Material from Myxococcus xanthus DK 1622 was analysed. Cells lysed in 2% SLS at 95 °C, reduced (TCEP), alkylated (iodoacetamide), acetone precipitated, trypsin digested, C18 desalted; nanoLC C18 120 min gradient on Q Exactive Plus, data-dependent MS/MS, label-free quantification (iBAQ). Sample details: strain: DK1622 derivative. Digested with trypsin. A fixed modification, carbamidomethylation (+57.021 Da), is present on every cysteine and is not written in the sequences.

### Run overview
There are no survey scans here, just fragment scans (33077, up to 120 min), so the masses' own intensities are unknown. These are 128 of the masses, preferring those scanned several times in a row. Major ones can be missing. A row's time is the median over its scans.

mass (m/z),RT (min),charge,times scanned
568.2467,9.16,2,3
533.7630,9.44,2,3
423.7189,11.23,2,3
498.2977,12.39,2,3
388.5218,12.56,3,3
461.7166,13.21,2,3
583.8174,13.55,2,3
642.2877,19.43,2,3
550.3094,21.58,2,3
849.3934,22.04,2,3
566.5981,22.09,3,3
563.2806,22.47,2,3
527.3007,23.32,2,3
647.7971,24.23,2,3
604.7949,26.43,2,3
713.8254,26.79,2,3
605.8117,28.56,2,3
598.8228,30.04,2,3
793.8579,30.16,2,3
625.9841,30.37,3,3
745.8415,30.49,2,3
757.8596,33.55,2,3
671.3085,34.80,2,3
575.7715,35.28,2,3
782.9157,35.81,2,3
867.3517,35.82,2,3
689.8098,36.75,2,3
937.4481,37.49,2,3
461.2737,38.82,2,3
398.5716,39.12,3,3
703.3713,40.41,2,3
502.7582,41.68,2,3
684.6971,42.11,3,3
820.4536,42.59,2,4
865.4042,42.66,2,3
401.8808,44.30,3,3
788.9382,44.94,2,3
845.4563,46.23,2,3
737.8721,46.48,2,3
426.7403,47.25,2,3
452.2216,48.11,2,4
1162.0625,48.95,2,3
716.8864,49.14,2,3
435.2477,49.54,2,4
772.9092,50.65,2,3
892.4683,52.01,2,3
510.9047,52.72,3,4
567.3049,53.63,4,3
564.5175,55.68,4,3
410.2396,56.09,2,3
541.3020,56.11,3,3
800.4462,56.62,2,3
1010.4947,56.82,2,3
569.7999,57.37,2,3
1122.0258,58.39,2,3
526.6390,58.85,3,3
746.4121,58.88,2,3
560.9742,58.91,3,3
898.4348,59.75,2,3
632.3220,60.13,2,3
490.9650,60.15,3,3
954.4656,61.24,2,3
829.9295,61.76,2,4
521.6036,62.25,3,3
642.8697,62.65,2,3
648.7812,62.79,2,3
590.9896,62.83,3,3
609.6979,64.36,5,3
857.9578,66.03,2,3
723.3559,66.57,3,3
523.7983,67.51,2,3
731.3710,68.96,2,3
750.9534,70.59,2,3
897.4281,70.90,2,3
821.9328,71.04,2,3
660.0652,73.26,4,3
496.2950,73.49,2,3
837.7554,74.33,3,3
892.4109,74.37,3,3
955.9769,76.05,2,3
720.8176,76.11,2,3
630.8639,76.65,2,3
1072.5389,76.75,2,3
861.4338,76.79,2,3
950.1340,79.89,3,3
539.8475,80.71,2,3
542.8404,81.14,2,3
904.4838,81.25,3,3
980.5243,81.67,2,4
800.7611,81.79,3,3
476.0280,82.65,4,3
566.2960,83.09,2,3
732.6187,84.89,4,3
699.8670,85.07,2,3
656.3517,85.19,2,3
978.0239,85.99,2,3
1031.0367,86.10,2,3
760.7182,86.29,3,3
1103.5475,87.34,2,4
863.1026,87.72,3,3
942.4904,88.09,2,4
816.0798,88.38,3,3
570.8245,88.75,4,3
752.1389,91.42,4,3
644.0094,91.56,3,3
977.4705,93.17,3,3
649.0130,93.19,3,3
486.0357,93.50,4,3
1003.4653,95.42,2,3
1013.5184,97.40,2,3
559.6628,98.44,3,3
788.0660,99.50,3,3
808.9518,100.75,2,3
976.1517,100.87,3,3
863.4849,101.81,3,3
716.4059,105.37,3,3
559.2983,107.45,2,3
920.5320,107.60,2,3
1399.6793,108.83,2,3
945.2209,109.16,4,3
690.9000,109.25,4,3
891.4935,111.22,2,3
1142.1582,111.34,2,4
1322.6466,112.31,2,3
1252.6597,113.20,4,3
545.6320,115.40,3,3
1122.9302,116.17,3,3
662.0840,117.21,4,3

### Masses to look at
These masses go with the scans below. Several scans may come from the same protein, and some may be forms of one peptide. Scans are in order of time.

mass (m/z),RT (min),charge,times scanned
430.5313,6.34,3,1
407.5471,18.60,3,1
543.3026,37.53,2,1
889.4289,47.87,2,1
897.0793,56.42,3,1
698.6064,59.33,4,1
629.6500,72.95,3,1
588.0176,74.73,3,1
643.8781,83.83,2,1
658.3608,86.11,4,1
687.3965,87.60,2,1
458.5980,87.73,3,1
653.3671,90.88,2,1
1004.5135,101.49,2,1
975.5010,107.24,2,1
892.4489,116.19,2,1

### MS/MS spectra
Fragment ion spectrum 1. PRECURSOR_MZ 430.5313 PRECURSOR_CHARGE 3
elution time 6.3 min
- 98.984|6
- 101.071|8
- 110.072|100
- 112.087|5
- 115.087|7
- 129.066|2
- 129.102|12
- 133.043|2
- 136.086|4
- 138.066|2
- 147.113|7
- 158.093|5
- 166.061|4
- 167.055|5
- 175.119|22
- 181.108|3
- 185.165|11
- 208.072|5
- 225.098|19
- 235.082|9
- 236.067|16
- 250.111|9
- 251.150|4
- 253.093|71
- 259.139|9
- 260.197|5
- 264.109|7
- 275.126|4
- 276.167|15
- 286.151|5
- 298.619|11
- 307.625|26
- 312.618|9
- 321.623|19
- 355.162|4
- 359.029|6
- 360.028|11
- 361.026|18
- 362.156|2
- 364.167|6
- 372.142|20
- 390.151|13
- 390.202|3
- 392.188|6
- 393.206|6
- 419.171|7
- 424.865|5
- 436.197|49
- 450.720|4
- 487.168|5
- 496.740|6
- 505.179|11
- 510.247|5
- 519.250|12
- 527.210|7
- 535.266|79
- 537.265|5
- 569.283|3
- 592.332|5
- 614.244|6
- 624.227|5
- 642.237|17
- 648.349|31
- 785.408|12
Candidates, best first:
1) DHHDHLVCTR, probability 99%
Explained peaks:
175.119: y1
276.167: y2
436.197: y3
535.266: y4
648.349: y5
785.408: y6
393.206: y6²⁺
450.720: y7²⁺
519.250: y8²⁺
392.188: y9³⁺
253.093: b2
390.151: b3
505.179: b4
642.237: b5
321.623: b5²⁺
158.093: y1-NH3
259.139: y2-NH3
419.171: y3-NH3
510.247: y8-H2O²⁺
235.082: b2-H2O
372.142: b3-H2O
487.168: b4-H2O
624.227: b5-H2O
312.618: b5-H2O²⁺
225.098: a2
362.156: a3
614.244: a5
251.150: int. HL
275.126: int. HH
527.210: int. HHDH
110.072: H immonium
112.087: R-NH3 immonium
133.043: C(cam) immonium

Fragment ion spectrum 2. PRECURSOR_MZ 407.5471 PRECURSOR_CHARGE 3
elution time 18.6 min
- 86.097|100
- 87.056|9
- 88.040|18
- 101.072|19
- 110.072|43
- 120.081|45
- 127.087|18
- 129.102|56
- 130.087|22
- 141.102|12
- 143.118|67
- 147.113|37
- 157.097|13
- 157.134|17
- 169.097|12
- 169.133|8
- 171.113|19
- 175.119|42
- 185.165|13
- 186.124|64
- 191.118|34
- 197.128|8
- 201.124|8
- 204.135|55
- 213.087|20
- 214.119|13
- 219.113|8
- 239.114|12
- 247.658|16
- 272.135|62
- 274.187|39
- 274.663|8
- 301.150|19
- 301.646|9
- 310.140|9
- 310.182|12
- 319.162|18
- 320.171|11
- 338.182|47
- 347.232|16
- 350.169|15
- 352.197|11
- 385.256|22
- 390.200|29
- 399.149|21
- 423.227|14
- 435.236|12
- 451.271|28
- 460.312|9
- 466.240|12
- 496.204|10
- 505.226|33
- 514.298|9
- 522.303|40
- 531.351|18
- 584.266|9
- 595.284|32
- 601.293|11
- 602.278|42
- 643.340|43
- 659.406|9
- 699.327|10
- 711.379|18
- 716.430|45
Candidates, best first:
1) VTHIAPPDADGK, probability 99%
Explained peaks:
147.113: y1
204.135: y2
319.162: y3
390.200: y4
505.226: y5
602.278: y6
301.646: y6²⁺
699.327: y7
350.169: y7²⁺
201.124: b2
338.182: b3
451.271: b4
522.303: b5
310.182: b6²⁺
129.102: y1-H2O
130.087: y1-NH3
186.124: y2-H2O
301.150: y3-H2O
584.266: y6-H2O
320.171: b3-H2O
310.140: int. PPD
352.197: int. THI
399.149: int. PDAD
496.204: int. PPDAD
86.097: L/I immonium
88.040: D immonium
110.072: H immonium
Apparently also in the isolation window: VGQAITVK/2 at m/z 408.25, with b2 157.097, y3 347.232, y4 460.312, y5 531.351, y6 659.406, y7 716.430

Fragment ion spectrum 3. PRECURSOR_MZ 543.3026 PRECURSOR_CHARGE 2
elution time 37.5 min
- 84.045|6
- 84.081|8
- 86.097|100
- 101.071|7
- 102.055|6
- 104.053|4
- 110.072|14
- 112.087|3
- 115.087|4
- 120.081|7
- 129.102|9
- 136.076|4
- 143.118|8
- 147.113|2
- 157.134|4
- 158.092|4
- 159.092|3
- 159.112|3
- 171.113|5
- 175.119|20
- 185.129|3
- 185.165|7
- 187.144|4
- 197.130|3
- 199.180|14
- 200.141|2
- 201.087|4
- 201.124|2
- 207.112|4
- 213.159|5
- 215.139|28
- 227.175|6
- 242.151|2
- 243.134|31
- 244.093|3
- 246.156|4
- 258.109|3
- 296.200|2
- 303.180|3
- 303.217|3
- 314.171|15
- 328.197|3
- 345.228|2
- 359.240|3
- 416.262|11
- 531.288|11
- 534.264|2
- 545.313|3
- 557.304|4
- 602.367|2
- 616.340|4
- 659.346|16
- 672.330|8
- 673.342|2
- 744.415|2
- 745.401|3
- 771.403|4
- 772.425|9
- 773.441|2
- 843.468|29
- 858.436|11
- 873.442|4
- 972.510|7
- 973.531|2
Candidates, best first:
1) IEALQDAVAR, probability 99%
Explained peaks:
175.119: y1
246.156: y2
345.228: y3
416.262: y4
531.288: y5
659.346: y6
772.425: y7
843.468: y8
972.510: y9
243.134: b2
314.171: b3
158.092: y1-NH3
328.197: y3-NH3
215.139: a2
143.118: int. AV-CO
157.134: int. AL-CO
171.113: int. AV
185.129: int. AL
201.087: int. EA
242.151: int. LQ
244.093: int. QD
84.045: E-H2O immonium
86.097: L/I immonium
101.071: Q immonium
102.055: E immonium
112.087: R-NH3 immonium

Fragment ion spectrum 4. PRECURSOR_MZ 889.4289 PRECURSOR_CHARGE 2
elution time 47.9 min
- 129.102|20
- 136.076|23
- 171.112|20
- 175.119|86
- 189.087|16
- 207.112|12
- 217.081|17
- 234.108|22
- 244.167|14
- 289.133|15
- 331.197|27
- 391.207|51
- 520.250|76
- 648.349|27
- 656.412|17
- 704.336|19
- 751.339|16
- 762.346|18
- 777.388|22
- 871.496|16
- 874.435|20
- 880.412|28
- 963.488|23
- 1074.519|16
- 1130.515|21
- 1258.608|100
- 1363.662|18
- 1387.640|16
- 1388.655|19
Candidates, best first:
1) SFREPSPAEESAALMR, probability 90%
Explained peaks:
175.119: y1
648.349: y6
777.388: y7
1074.519: y10
1258.608: y12
1387.640: y13
391.207: b3
520.250: b4
704.336: b6
1130.515: b10
289.133: y2-NH3
207.112: a2
880.412: precursor-H2O²⁺
189.087: int. ES-CO
217.081: int. ES
1388.655: y13 isotope

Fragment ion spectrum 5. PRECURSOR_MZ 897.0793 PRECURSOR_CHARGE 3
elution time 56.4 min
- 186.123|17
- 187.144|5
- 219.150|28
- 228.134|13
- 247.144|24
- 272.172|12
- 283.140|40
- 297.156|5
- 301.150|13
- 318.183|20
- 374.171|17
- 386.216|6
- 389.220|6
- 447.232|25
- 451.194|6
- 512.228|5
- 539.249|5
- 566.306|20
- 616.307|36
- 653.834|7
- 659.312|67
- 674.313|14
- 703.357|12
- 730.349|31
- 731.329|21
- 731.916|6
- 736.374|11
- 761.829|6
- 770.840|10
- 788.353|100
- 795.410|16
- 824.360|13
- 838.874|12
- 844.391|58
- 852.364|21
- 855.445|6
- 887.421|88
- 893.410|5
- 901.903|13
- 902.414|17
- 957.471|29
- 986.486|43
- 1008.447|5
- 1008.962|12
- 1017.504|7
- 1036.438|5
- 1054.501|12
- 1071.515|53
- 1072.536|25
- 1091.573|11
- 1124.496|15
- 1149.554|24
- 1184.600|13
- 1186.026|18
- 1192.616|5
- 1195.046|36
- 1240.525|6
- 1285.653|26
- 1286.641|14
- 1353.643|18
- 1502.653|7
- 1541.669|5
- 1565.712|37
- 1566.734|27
Candidates, best first:
1) DGKPFEPDHTPDGFYVVGDTENPR, probability 99%
Explained peaks:
272.172: y2
386.216: y3
616.307: y5
731.329: y6
788.353: y7
887.421: y8
986.486: y9
1149.554: y10
1353.643: y12
1565.712: y14
902.414: y16²⁺
1008.447: y18²⁺
1195.046: y21²⁺
301.150: b3
674.313: b6
512.228: b9²⁺
1124.496: b10
770.840: b14²⁺
852.364: b15²⁺
901.903: b16²⁺
893.410: y16-H2O²⁺
1186.026: y21-H2O²⁺
283.140: b3-H2O
761.829: b14-H2O²⁺
186.123: int. GK
374.171: int. PFE
451.194: int. PDHT
Apparently also in the isolation window: FVAAPTHAPAQTNVTINLNAPDANSR/3 at m/z 897.46, with b2 247.144, b3 318.183, b4 389.220, y4 447.232, y6 659.312, y7 730.349, b8 795.410, y8 844.391, y9 957.471, y10 1071.515, y11 1184.600, b12 1192.616, y12 1285.653

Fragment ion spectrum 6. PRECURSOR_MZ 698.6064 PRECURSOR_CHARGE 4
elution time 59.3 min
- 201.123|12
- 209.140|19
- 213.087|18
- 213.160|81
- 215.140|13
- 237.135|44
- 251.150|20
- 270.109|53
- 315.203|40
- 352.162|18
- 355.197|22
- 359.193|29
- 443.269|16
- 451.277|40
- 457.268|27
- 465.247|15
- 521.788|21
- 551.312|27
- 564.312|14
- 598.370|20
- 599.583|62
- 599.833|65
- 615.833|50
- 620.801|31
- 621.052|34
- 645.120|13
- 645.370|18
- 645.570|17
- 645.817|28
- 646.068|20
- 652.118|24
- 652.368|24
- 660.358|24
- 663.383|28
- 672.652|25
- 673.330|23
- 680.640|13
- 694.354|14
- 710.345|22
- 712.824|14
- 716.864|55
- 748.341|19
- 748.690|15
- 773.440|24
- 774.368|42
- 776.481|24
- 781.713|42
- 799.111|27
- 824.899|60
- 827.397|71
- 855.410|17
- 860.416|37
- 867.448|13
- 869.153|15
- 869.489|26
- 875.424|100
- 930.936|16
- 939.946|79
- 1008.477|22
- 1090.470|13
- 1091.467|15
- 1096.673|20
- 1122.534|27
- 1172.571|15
Candidates, best first:
1) VLVHVDLHETTDSDEAEFRPALAAR, probability 99%
Explained peaks:
598.370: y6
451.277: y8²⁺
551.312: y10²⁺
615.833: y11²⁺
716.864: y13²⁺
824.899: y15²⁺
875.424: y16²⁺
939.946: y17²⁺
1008.477: y18²⁺
672.652: y18³⁺
710.345: y19³⁺
1122.534: y20²⁺
748.690: y20³⁺
781.713: y21³⁺
827.397: y22³⁺
620.801: y22⁴⁺
860.416: y23³⁺
645.570: y23⁴⁺
213.160: b2
663.383: b6
457.268: b8²⁺
521.788: b9²⁺
930.936: y17-H2O²⁺
645.370: b6-H2O
1172.571: b21-H2O²⁺
694.354: precursor-NH3⁴⁺
209.140: int. VH-CO
237.135: int. VH
251.150: int. LH
352.162: int. HVD
465.247: int. HVDL
621.052: y22⁴⁺ isotope
645.817: y23⁴⁺ isotope
646.068: y23⁴⁺ 2nd isotope

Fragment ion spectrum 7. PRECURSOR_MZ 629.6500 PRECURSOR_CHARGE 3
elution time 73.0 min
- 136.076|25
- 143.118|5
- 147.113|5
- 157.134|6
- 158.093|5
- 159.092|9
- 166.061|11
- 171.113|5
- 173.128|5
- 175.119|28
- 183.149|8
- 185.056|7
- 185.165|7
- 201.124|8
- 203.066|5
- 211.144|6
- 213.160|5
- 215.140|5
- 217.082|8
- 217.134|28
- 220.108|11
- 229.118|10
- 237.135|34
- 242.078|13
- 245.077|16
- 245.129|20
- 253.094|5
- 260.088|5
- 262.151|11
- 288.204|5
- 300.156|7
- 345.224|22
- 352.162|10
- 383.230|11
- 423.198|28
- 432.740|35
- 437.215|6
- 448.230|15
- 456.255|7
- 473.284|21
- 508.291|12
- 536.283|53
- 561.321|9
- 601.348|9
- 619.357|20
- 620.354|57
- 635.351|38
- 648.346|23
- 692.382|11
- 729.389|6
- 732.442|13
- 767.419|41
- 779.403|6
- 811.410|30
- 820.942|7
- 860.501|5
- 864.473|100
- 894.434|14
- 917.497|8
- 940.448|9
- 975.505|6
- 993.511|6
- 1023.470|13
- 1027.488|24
Candidates, best first:
1) VHDALVGSDEPFFQGLR, probability 99%
Explained peaks:
175.119: y1
288.204: y2
345.224: y3
473.284: y4
620.354: y5
767.419: y6
864.473: y7
432.740: y7²⁺
993.511: y8
237.135: b2
352.162: b3
423.198: b4
536.283: b5
635.351: b6
779.403: b8
894.434: b9
1023.470: b10
158.093: y1-NH3
456.255: y4-NH3
975.505: y8-H2O
508.291: a5
143.118: int. GL-CO
171.113: int. GL
185.056: int. SD-H2O
185.165: int. LV-CO
203.066: int. SD
213.160: int. LV
217.082: int. DE-CO
217.134: int. PF-CO
242.078: int. GSD-H2O
245.077: int. DE
245.129: int. PF
253.094: int. HD
260.088: int. GSD
300.156: int. DAL
437.215: int. HDAL
Apparently also in the isolation window: VHPITALQSEYSLWSR/3 at m/z 629.66, with y2 262.151, y3 448.230, b6 619.357, y5 648.346, b7 732.442, y6 811.410, b8 860.501, y7 940.448, y8 1027.488

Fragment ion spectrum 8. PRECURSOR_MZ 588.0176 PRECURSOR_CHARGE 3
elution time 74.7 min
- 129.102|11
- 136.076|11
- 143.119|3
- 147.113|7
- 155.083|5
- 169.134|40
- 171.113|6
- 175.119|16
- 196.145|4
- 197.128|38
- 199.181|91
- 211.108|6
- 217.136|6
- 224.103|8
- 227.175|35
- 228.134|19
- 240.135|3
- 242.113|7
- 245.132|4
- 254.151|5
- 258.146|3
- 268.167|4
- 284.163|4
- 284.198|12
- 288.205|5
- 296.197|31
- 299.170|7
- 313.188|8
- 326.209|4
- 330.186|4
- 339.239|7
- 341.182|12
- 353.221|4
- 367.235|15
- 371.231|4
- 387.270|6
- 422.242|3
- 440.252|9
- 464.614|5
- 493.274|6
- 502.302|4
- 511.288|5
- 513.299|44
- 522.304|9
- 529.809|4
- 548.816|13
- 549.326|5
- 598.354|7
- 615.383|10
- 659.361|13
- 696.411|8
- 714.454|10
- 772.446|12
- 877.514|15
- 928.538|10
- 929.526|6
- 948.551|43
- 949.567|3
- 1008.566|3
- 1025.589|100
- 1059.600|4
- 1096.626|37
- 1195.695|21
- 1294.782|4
Candidates, best first:
1) IIGSPVVAPGVIHYALR, probability 99%
Explained peaks:
175.119: y1
288.205: y2
522.304: y4
659.361: y5
330.186: y5²⁺
772.446: y6
928.538: y8
1025.589: y9
513.299: y9²⁺
1096.626: y10
548.816: y10²⁺
1195.695: y11
598.354: y11²⁺
1294.782: y12
696.411: y13²⁺
227.175: b2
284.198: b3
371.231: b4
1008.566: y9-NH3
353.221: b4-H2O
199.181: a2
143.119: int. IG-CO
155.083: int. PG
169.134: int. PV-CO
171.113: int. IG
197.128: int. PV
224.103: int. GSP-H2O
240.135: int. IGS-H2O
242.113: int. GSP
254.151: int. PGV
258.146: int. IGS
268.167: int. VAP
284.163: int. SPV
296.197: int. PVV
341.182: int. GSPV
367.235: int. PVVA
136.076: Y immonium
Apparently also in the isolation window: VQAYVLDVLR/2 at m/z 588.34, with b2 228.134, b3 299.170, y3 387.270, y4 502.302, y5 615.383, y6 714.454, y7 877.514, y8 948.551

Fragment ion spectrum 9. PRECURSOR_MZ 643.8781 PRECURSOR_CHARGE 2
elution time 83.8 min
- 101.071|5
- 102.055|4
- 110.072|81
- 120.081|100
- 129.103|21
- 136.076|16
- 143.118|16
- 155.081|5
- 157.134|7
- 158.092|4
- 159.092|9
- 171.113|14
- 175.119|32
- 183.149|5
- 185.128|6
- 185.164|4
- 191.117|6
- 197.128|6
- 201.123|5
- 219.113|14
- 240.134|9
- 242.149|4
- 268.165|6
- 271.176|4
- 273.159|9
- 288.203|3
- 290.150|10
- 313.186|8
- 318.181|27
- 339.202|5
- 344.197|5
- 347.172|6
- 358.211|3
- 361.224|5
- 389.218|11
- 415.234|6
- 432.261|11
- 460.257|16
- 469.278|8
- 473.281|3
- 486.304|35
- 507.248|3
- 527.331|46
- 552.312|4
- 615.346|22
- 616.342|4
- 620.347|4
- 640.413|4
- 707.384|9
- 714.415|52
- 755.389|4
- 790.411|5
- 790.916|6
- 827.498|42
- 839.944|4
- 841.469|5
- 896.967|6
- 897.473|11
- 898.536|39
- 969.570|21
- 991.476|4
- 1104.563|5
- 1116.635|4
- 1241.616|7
Candidates, best first:
1) GLFAAIVEPTIR, probability 99%
Explained peaks:
175.119: y1
288.203: y2
486.304: y4
615.346: y5
714.415: y6
827.498: y7
898.536: y8
969.570: y9
1116.635: y10
171.113: b2
318.181: b3
389.218: b4
460.257: b5
158.092: y1-NH3
271.176: y2-NH3
469.278: y4-NH3
143.118: a2
361.224: a4
432.261: a5
157.134: int. AI-CO
185.128: int. AI
191.117: int. FA-CO
219.113: int. FA
290.150: int. FAA
102.055: E immonium
120.081: F immonium

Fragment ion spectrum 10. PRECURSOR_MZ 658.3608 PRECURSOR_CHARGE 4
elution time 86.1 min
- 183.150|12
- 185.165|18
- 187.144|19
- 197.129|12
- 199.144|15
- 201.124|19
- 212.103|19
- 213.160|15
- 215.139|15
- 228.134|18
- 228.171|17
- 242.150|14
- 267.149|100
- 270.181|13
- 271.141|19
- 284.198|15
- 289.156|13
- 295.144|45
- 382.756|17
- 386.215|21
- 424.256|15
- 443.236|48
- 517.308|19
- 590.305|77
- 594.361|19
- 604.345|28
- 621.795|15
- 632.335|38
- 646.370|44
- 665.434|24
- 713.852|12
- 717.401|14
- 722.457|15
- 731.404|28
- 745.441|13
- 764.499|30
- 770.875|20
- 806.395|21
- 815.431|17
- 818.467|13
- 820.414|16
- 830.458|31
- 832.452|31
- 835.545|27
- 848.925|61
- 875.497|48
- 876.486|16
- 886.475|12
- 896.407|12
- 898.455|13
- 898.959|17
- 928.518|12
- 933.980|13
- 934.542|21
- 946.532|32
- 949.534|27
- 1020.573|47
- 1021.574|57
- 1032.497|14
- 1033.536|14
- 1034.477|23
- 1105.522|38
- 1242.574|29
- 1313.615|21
Candidates, best first:
1) VKLPGLGVAVGVNLAHANCGLFGPNR, probability 90%
Explained peaks:
386.215: y3
443.236: y4
590.305: y5
1034.477: y9
1105.522: y10
1242.574: y11
621.795: y11²⁺
1313.615: y12
713.852: y13²⁺
770.875: y14²⁺
820.414: y15²⁺
848.925: y16²⁺
898.455: y17²⁺
933.980: y18²⁺
228.171: b2
665.434: b7
764.499: b8
382.756: b8²⁺
835.545: b9
594.361: b13-NH3²⁺
228.134: int. GLG
270.181: int. LGV
271.141: int. GVN
424.256: int. PGLGV
898.959: y17²⁺ isotope

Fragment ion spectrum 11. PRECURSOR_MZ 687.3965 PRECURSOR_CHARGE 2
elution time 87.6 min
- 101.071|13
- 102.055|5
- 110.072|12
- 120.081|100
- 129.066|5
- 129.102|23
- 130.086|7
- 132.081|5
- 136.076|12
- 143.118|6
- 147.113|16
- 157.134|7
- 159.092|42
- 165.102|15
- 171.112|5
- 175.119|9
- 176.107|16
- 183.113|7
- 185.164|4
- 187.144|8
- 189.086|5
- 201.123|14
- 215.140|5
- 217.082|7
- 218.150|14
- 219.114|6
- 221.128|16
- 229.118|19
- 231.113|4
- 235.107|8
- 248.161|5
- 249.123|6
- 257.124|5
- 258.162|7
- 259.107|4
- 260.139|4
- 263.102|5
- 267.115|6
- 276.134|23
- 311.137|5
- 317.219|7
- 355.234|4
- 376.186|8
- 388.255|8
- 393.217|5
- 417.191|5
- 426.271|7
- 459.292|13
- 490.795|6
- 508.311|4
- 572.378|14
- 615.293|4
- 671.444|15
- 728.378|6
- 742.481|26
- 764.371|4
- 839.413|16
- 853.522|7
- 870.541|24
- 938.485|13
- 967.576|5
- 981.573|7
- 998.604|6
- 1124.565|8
Candidates, best first:
1) LDFQQAVIAAVAK, probability 99%
Explained peaks:
147.113: y1
218.150: y2
317.219: y3
388.255: y4
459.292: y5
572.378: y6
671.444: y7
742.481: y8
870.541: y9
998.604: y10
229.118: b2
376.186: b3
129.102: y1-H2O
130.086: y1-NH3
981.573: y10-NH3
201.123: a2
143.118: int. AV-CO
171.112: int. AV
235.107: int. DF-CO
257.124: int. QQ
263.102: int. DF
276.134: int. FQ
355.234: int. AVIA
101.071: Q immonium
120.081: F immonium

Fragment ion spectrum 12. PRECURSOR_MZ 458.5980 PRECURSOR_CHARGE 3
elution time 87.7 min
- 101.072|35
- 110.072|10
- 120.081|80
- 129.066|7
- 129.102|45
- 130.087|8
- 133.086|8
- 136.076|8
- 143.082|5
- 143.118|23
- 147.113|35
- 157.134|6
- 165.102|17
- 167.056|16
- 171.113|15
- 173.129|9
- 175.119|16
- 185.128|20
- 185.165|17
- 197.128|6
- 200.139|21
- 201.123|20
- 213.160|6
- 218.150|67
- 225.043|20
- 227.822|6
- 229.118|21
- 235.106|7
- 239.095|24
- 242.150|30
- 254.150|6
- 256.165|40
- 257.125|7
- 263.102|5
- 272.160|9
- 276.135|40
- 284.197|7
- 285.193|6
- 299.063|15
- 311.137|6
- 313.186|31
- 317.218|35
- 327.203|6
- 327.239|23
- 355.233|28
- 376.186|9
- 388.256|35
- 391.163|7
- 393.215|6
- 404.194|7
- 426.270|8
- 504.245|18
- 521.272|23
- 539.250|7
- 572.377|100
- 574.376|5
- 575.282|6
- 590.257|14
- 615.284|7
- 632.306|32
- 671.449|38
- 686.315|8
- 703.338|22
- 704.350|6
The same neutral mass as scan 11, in a different charge state and at about the same time. The peaks in common include that scan's b2, b3, y1, y2, y3, y4, y6 and y7.
Candidates, best first:
1) LDFQQAVIAAVAK, probability 99%
Explained peaks:
147.113: y1
218.150: y2
317.218: y3
388.256: y4
572.377: y6
671.449: y7
229.118: b2
376.186: b3
504.245: b4
632.306: b5
703.338: b6
129.102: y1-H2O
130.087: y1-NH3
200.139: y2-H2O
615.284: b5-NH3
686.315: b6-NH3
201.123: a2
143.082: int. AA
143.118: int. AV-CO
157.134: int. IA-CO
171.113: int. AV
185.128: int. IA
185.165: int. VI-CO
213.160: int. VI
235.106: int. DF-CO
242.150: int. AAV
256.165: int. IAA
257.125: int. QQ
263.102: int. DF
276.135: int. FQ
284.197: int. AVI
313.186: int. AAVA
355.233: int. AVIA
391.163: int. DFQ
404.194: int. FQQ
101.072: Q immonium
120.081: F immonium

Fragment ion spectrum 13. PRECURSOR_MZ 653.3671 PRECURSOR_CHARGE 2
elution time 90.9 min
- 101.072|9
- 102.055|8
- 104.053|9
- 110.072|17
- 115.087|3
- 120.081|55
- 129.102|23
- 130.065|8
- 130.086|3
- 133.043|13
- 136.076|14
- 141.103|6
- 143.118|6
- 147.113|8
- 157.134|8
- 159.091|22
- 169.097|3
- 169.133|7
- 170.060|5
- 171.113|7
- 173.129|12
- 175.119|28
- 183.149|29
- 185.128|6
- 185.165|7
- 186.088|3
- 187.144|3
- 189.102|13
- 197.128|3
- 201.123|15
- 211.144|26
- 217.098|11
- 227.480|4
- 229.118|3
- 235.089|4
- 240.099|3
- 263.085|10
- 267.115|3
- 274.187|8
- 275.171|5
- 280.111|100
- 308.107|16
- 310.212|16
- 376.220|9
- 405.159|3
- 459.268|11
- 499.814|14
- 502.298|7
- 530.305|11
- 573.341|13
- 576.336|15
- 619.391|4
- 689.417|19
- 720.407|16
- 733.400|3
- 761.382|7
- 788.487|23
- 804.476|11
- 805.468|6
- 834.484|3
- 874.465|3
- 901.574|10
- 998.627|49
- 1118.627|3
Candidates, best first:
1) CFPLVLSLTGAK, probability 99%
Explained peaks:
147.113: y1
275.171: y3
376.220: y4
576.336: y6
689.417: y7
788.487: y8
901.574: y9
998.627: y10
499.814: y10²⁺
573.341: y11²⁺
308.107: b2
405.159: b3
129.102: y1-H2O
130.086: y1-NH3
201.123: y2-NH3
133.043: a1
280.111: a2
183.149: int. PL-CO
211.144: int. PL
310.212: int. PLV
120.081: F immonium

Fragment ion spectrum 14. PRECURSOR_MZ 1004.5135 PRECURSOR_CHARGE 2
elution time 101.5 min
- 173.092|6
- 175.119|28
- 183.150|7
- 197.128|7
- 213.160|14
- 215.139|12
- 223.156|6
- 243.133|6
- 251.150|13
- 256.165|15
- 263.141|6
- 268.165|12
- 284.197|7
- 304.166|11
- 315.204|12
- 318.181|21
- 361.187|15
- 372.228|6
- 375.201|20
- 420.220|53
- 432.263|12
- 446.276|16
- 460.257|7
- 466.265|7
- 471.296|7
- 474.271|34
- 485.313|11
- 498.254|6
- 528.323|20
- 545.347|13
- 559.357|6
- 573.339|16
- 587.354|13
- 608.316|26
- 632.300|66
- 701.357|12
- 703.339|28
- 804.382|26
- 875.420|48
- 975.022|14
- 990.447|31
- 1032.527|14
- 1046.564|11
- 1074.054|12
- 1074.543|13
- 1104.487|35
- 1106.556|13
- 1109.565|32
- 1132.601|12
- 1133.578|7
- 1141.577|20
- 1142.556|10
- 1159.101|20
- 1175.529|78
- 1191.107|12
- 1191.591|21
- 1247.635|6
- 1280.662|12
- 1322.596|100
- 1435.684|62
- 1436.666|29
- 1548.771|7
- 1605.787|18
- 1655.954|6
Candidates, best first:
1) VGVFGLLFANDATAPDSSAR, probability 99%
Explained peaks:
175.119: y1
420.220: y4
632.300: y6
703.339: y7
804.382: y8
875.420: y9
990.447: y10
1104.487: y11
1175.529: y12
1322.596: y13
1435.684: y14
1548.771: y15
1605.787: y16
256.165: b3
460.257: b5
573.339: b6
432.263: a5
545.347: a6
173.092: int. AT
284.197: int. GLL
304.166: int. GVF
318.181: int. FGL
361.187: int. GVFG

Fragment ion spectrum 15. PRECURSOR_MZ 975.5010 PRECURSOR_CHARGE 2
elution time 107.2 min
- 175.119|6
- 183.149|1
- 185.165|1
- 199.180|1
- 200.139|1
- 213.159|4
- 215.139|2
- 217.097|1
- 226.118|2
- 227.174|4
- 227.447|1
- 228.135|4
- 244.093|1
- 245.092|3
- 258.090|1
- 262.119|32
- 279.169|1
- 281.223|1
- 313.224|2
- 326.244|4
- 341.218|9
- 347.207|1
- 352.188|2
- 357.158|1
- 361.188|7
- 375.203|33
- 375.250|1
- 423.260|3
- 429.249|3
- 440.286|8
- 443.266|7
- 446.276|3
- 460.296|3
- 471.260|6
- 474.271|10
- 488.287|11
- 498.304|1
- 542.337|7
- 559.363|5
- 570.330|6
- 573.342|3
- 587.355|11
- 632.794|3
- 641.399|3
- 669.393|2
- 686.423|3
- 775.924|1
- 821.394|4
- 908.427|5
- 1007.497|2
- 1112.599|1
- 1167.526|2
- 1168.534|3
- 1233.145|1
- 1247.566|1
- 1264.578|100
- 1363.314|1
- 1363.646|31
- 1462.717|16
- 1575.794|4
Candidates, best first:
1) FNLLVVPCVSPWAYER, probability 99%
Explained peaks:
175.119: y1
821.394: y6
908.427: y7
1007.497: y8
1167.526: y9
1264.578: y10
632.794: y10²⁺
1363.646: y11
1462.717: y12
1575.794: y13
262.119: b2
375.203: b3
488.287: b4
587.355: b5
686.423: b6
245.092: b2-NH3
471.260: b4-NH3
570.330: b5-NH3
669.393: b6-NH3
347.207: a3
559.363: a5
185.165: int. LV-CO
199.180: int. LL-CO
200.139: int. NL-CO
213.159: int. LV
227.174: int. LL
228.135: int. NL
258.090: int. PC
326.244: int. LLV
341.218: int. NLL
357.158: int. VPC
440.286: int. NLLV

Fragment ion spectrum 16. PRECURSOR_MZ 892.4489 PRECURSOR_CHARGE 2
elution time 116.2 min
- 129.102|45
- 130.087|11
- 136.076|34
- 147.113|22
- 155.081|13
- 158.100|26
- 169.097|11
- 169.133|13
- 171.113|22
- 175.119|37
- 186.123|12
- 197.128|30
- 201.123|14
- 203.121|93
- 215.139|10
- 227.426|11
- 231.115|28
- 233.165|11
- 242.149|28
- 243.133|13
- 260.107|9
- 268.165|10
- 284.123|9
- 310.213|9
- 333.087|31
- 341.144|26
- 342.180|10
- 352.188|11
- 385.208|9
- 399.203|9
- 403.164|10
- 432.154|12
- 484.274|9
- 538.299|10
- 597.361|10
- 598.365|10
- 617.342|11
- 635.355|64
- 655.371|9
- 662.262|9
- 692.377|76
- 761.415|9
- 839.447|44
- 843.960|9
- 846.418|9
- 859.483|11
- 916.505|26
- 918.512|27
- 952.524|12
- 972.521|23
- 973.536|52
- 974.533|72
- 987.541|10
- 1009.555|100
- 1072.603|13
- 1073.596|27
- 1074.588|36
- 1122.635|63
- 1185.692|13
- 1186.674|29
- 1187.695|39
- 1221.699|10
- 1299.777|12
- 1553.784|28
Candidates, best first:
1) MVGDCVIGLFGPPFFK, probability 99%
Explained peaks:
147.113: y1
538.299: y4
635.355: y5
692.377: y6
839.447: y7
952.524: y8
1009.555: y9
1122.635: y10
1221.699: y11
1553.784: y14
231.115: b2
403.164: b4
662.262: b6
129.102: y1-H2O
130.087: y1-NH3
203.121: a2
333.087: int. GDC
342.180: int. PPF
399.203: int. FGPP
432.154: int. VGDC

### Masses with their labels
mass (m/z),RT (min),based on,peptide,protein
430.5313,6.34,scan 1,DHHDHLVCTR,Ferric uptake regulation protein (Q1D635)
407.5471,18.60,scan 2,VTHIAPPDADGK,Peptidase M14 domain-containing protein (Q1D1V7)
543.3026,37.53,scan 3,IEALQDAVAR,Ferric uptake regulation protein (Q1D635)
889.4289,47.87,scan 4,SFREPSPAEESAALMR,Peptidase M14 domain-containing protein (Q1D1V7)
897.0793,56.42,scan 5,DGKPFEPDHTPDGFYVVGDTENPR,Peptidase M14 domain-containing protein (Q1D1V7)
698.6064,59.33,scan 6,VLVHVDLHETTDSDEAEFRPALAAR,Peptidase M14 domain-containing protein (Q1D1V7)
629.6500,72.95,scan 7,VHDALVGSDEPFFQGLR,Adenylate and guanylate cyclase catalytic domain protein (Q1DCU3)
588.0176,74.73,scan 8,IIGSPVVAPGVIHYALR,Peptidase M14 domain-containing protein (Q1D1V7)
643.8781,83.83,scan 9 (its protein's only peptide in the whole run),GLFAAIVEPTIR,Outer membrane protein beta-barrel domain-containing protein (Q1D7M4) (rests on one peptide)
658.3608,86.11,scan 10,VKLPGLGVAVGVNLAHANCGLFGPNR,Adenylate and guanylate cyclase catalytic domain protein (Q1DCU3)
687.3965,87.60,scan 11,LDFQQAVIAAVAK,Peptidase M14 domain-containing protein (Q1D1V7)
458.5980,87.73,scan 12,LDFQQAVIAAVAK,Peptidase M14 domain-containing protein (Q1D1V7)
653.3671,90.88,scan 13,CFPLVLSLTGAK,Adenylate and guanylate cyclase catalytic domain protein (Q1DCU3)
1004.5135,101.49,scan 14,VGVFGLLFANDATAPDSSAR,Adenylate and guanylate cyclase catalytic domain protein (Q1DCU3)
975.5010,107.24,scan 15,FNLLVVPCVSPWAYER,Peptidase M14 domain-containing protein (Q1D1V7)
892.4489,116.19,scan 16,MVGDCVIGLFGPPFFK,Adenylate and guanylate cyclase catalytic domain protein (Q1DCU3)

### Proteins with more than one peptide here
- Scans 1 and 3: 2 peptides of Ferric uptake regulation protein (MXAN_3702, Q1D635). These scans cover residues 112-121 and 133-142 of its 172 residues.
- Scans 2, 4, 5, 6, 8, 11, 12 and 15: 7 peptides of Peptidase M14 domain-containing protein (MXAN_5214, Q1D1V7). These scans cover residues 112-127, 141-156 and 165-255 of its 305 residues.
- Scans 7, 10, 13, 14 and 16: 5 peptides of Adenylate and guanylate cyclase catalytic domain protein (MXAN_1273, Q1DCU3). These scans cover residues 40-51, 107-126, 382-397, 434-459 and 489-505 of its 531 residues.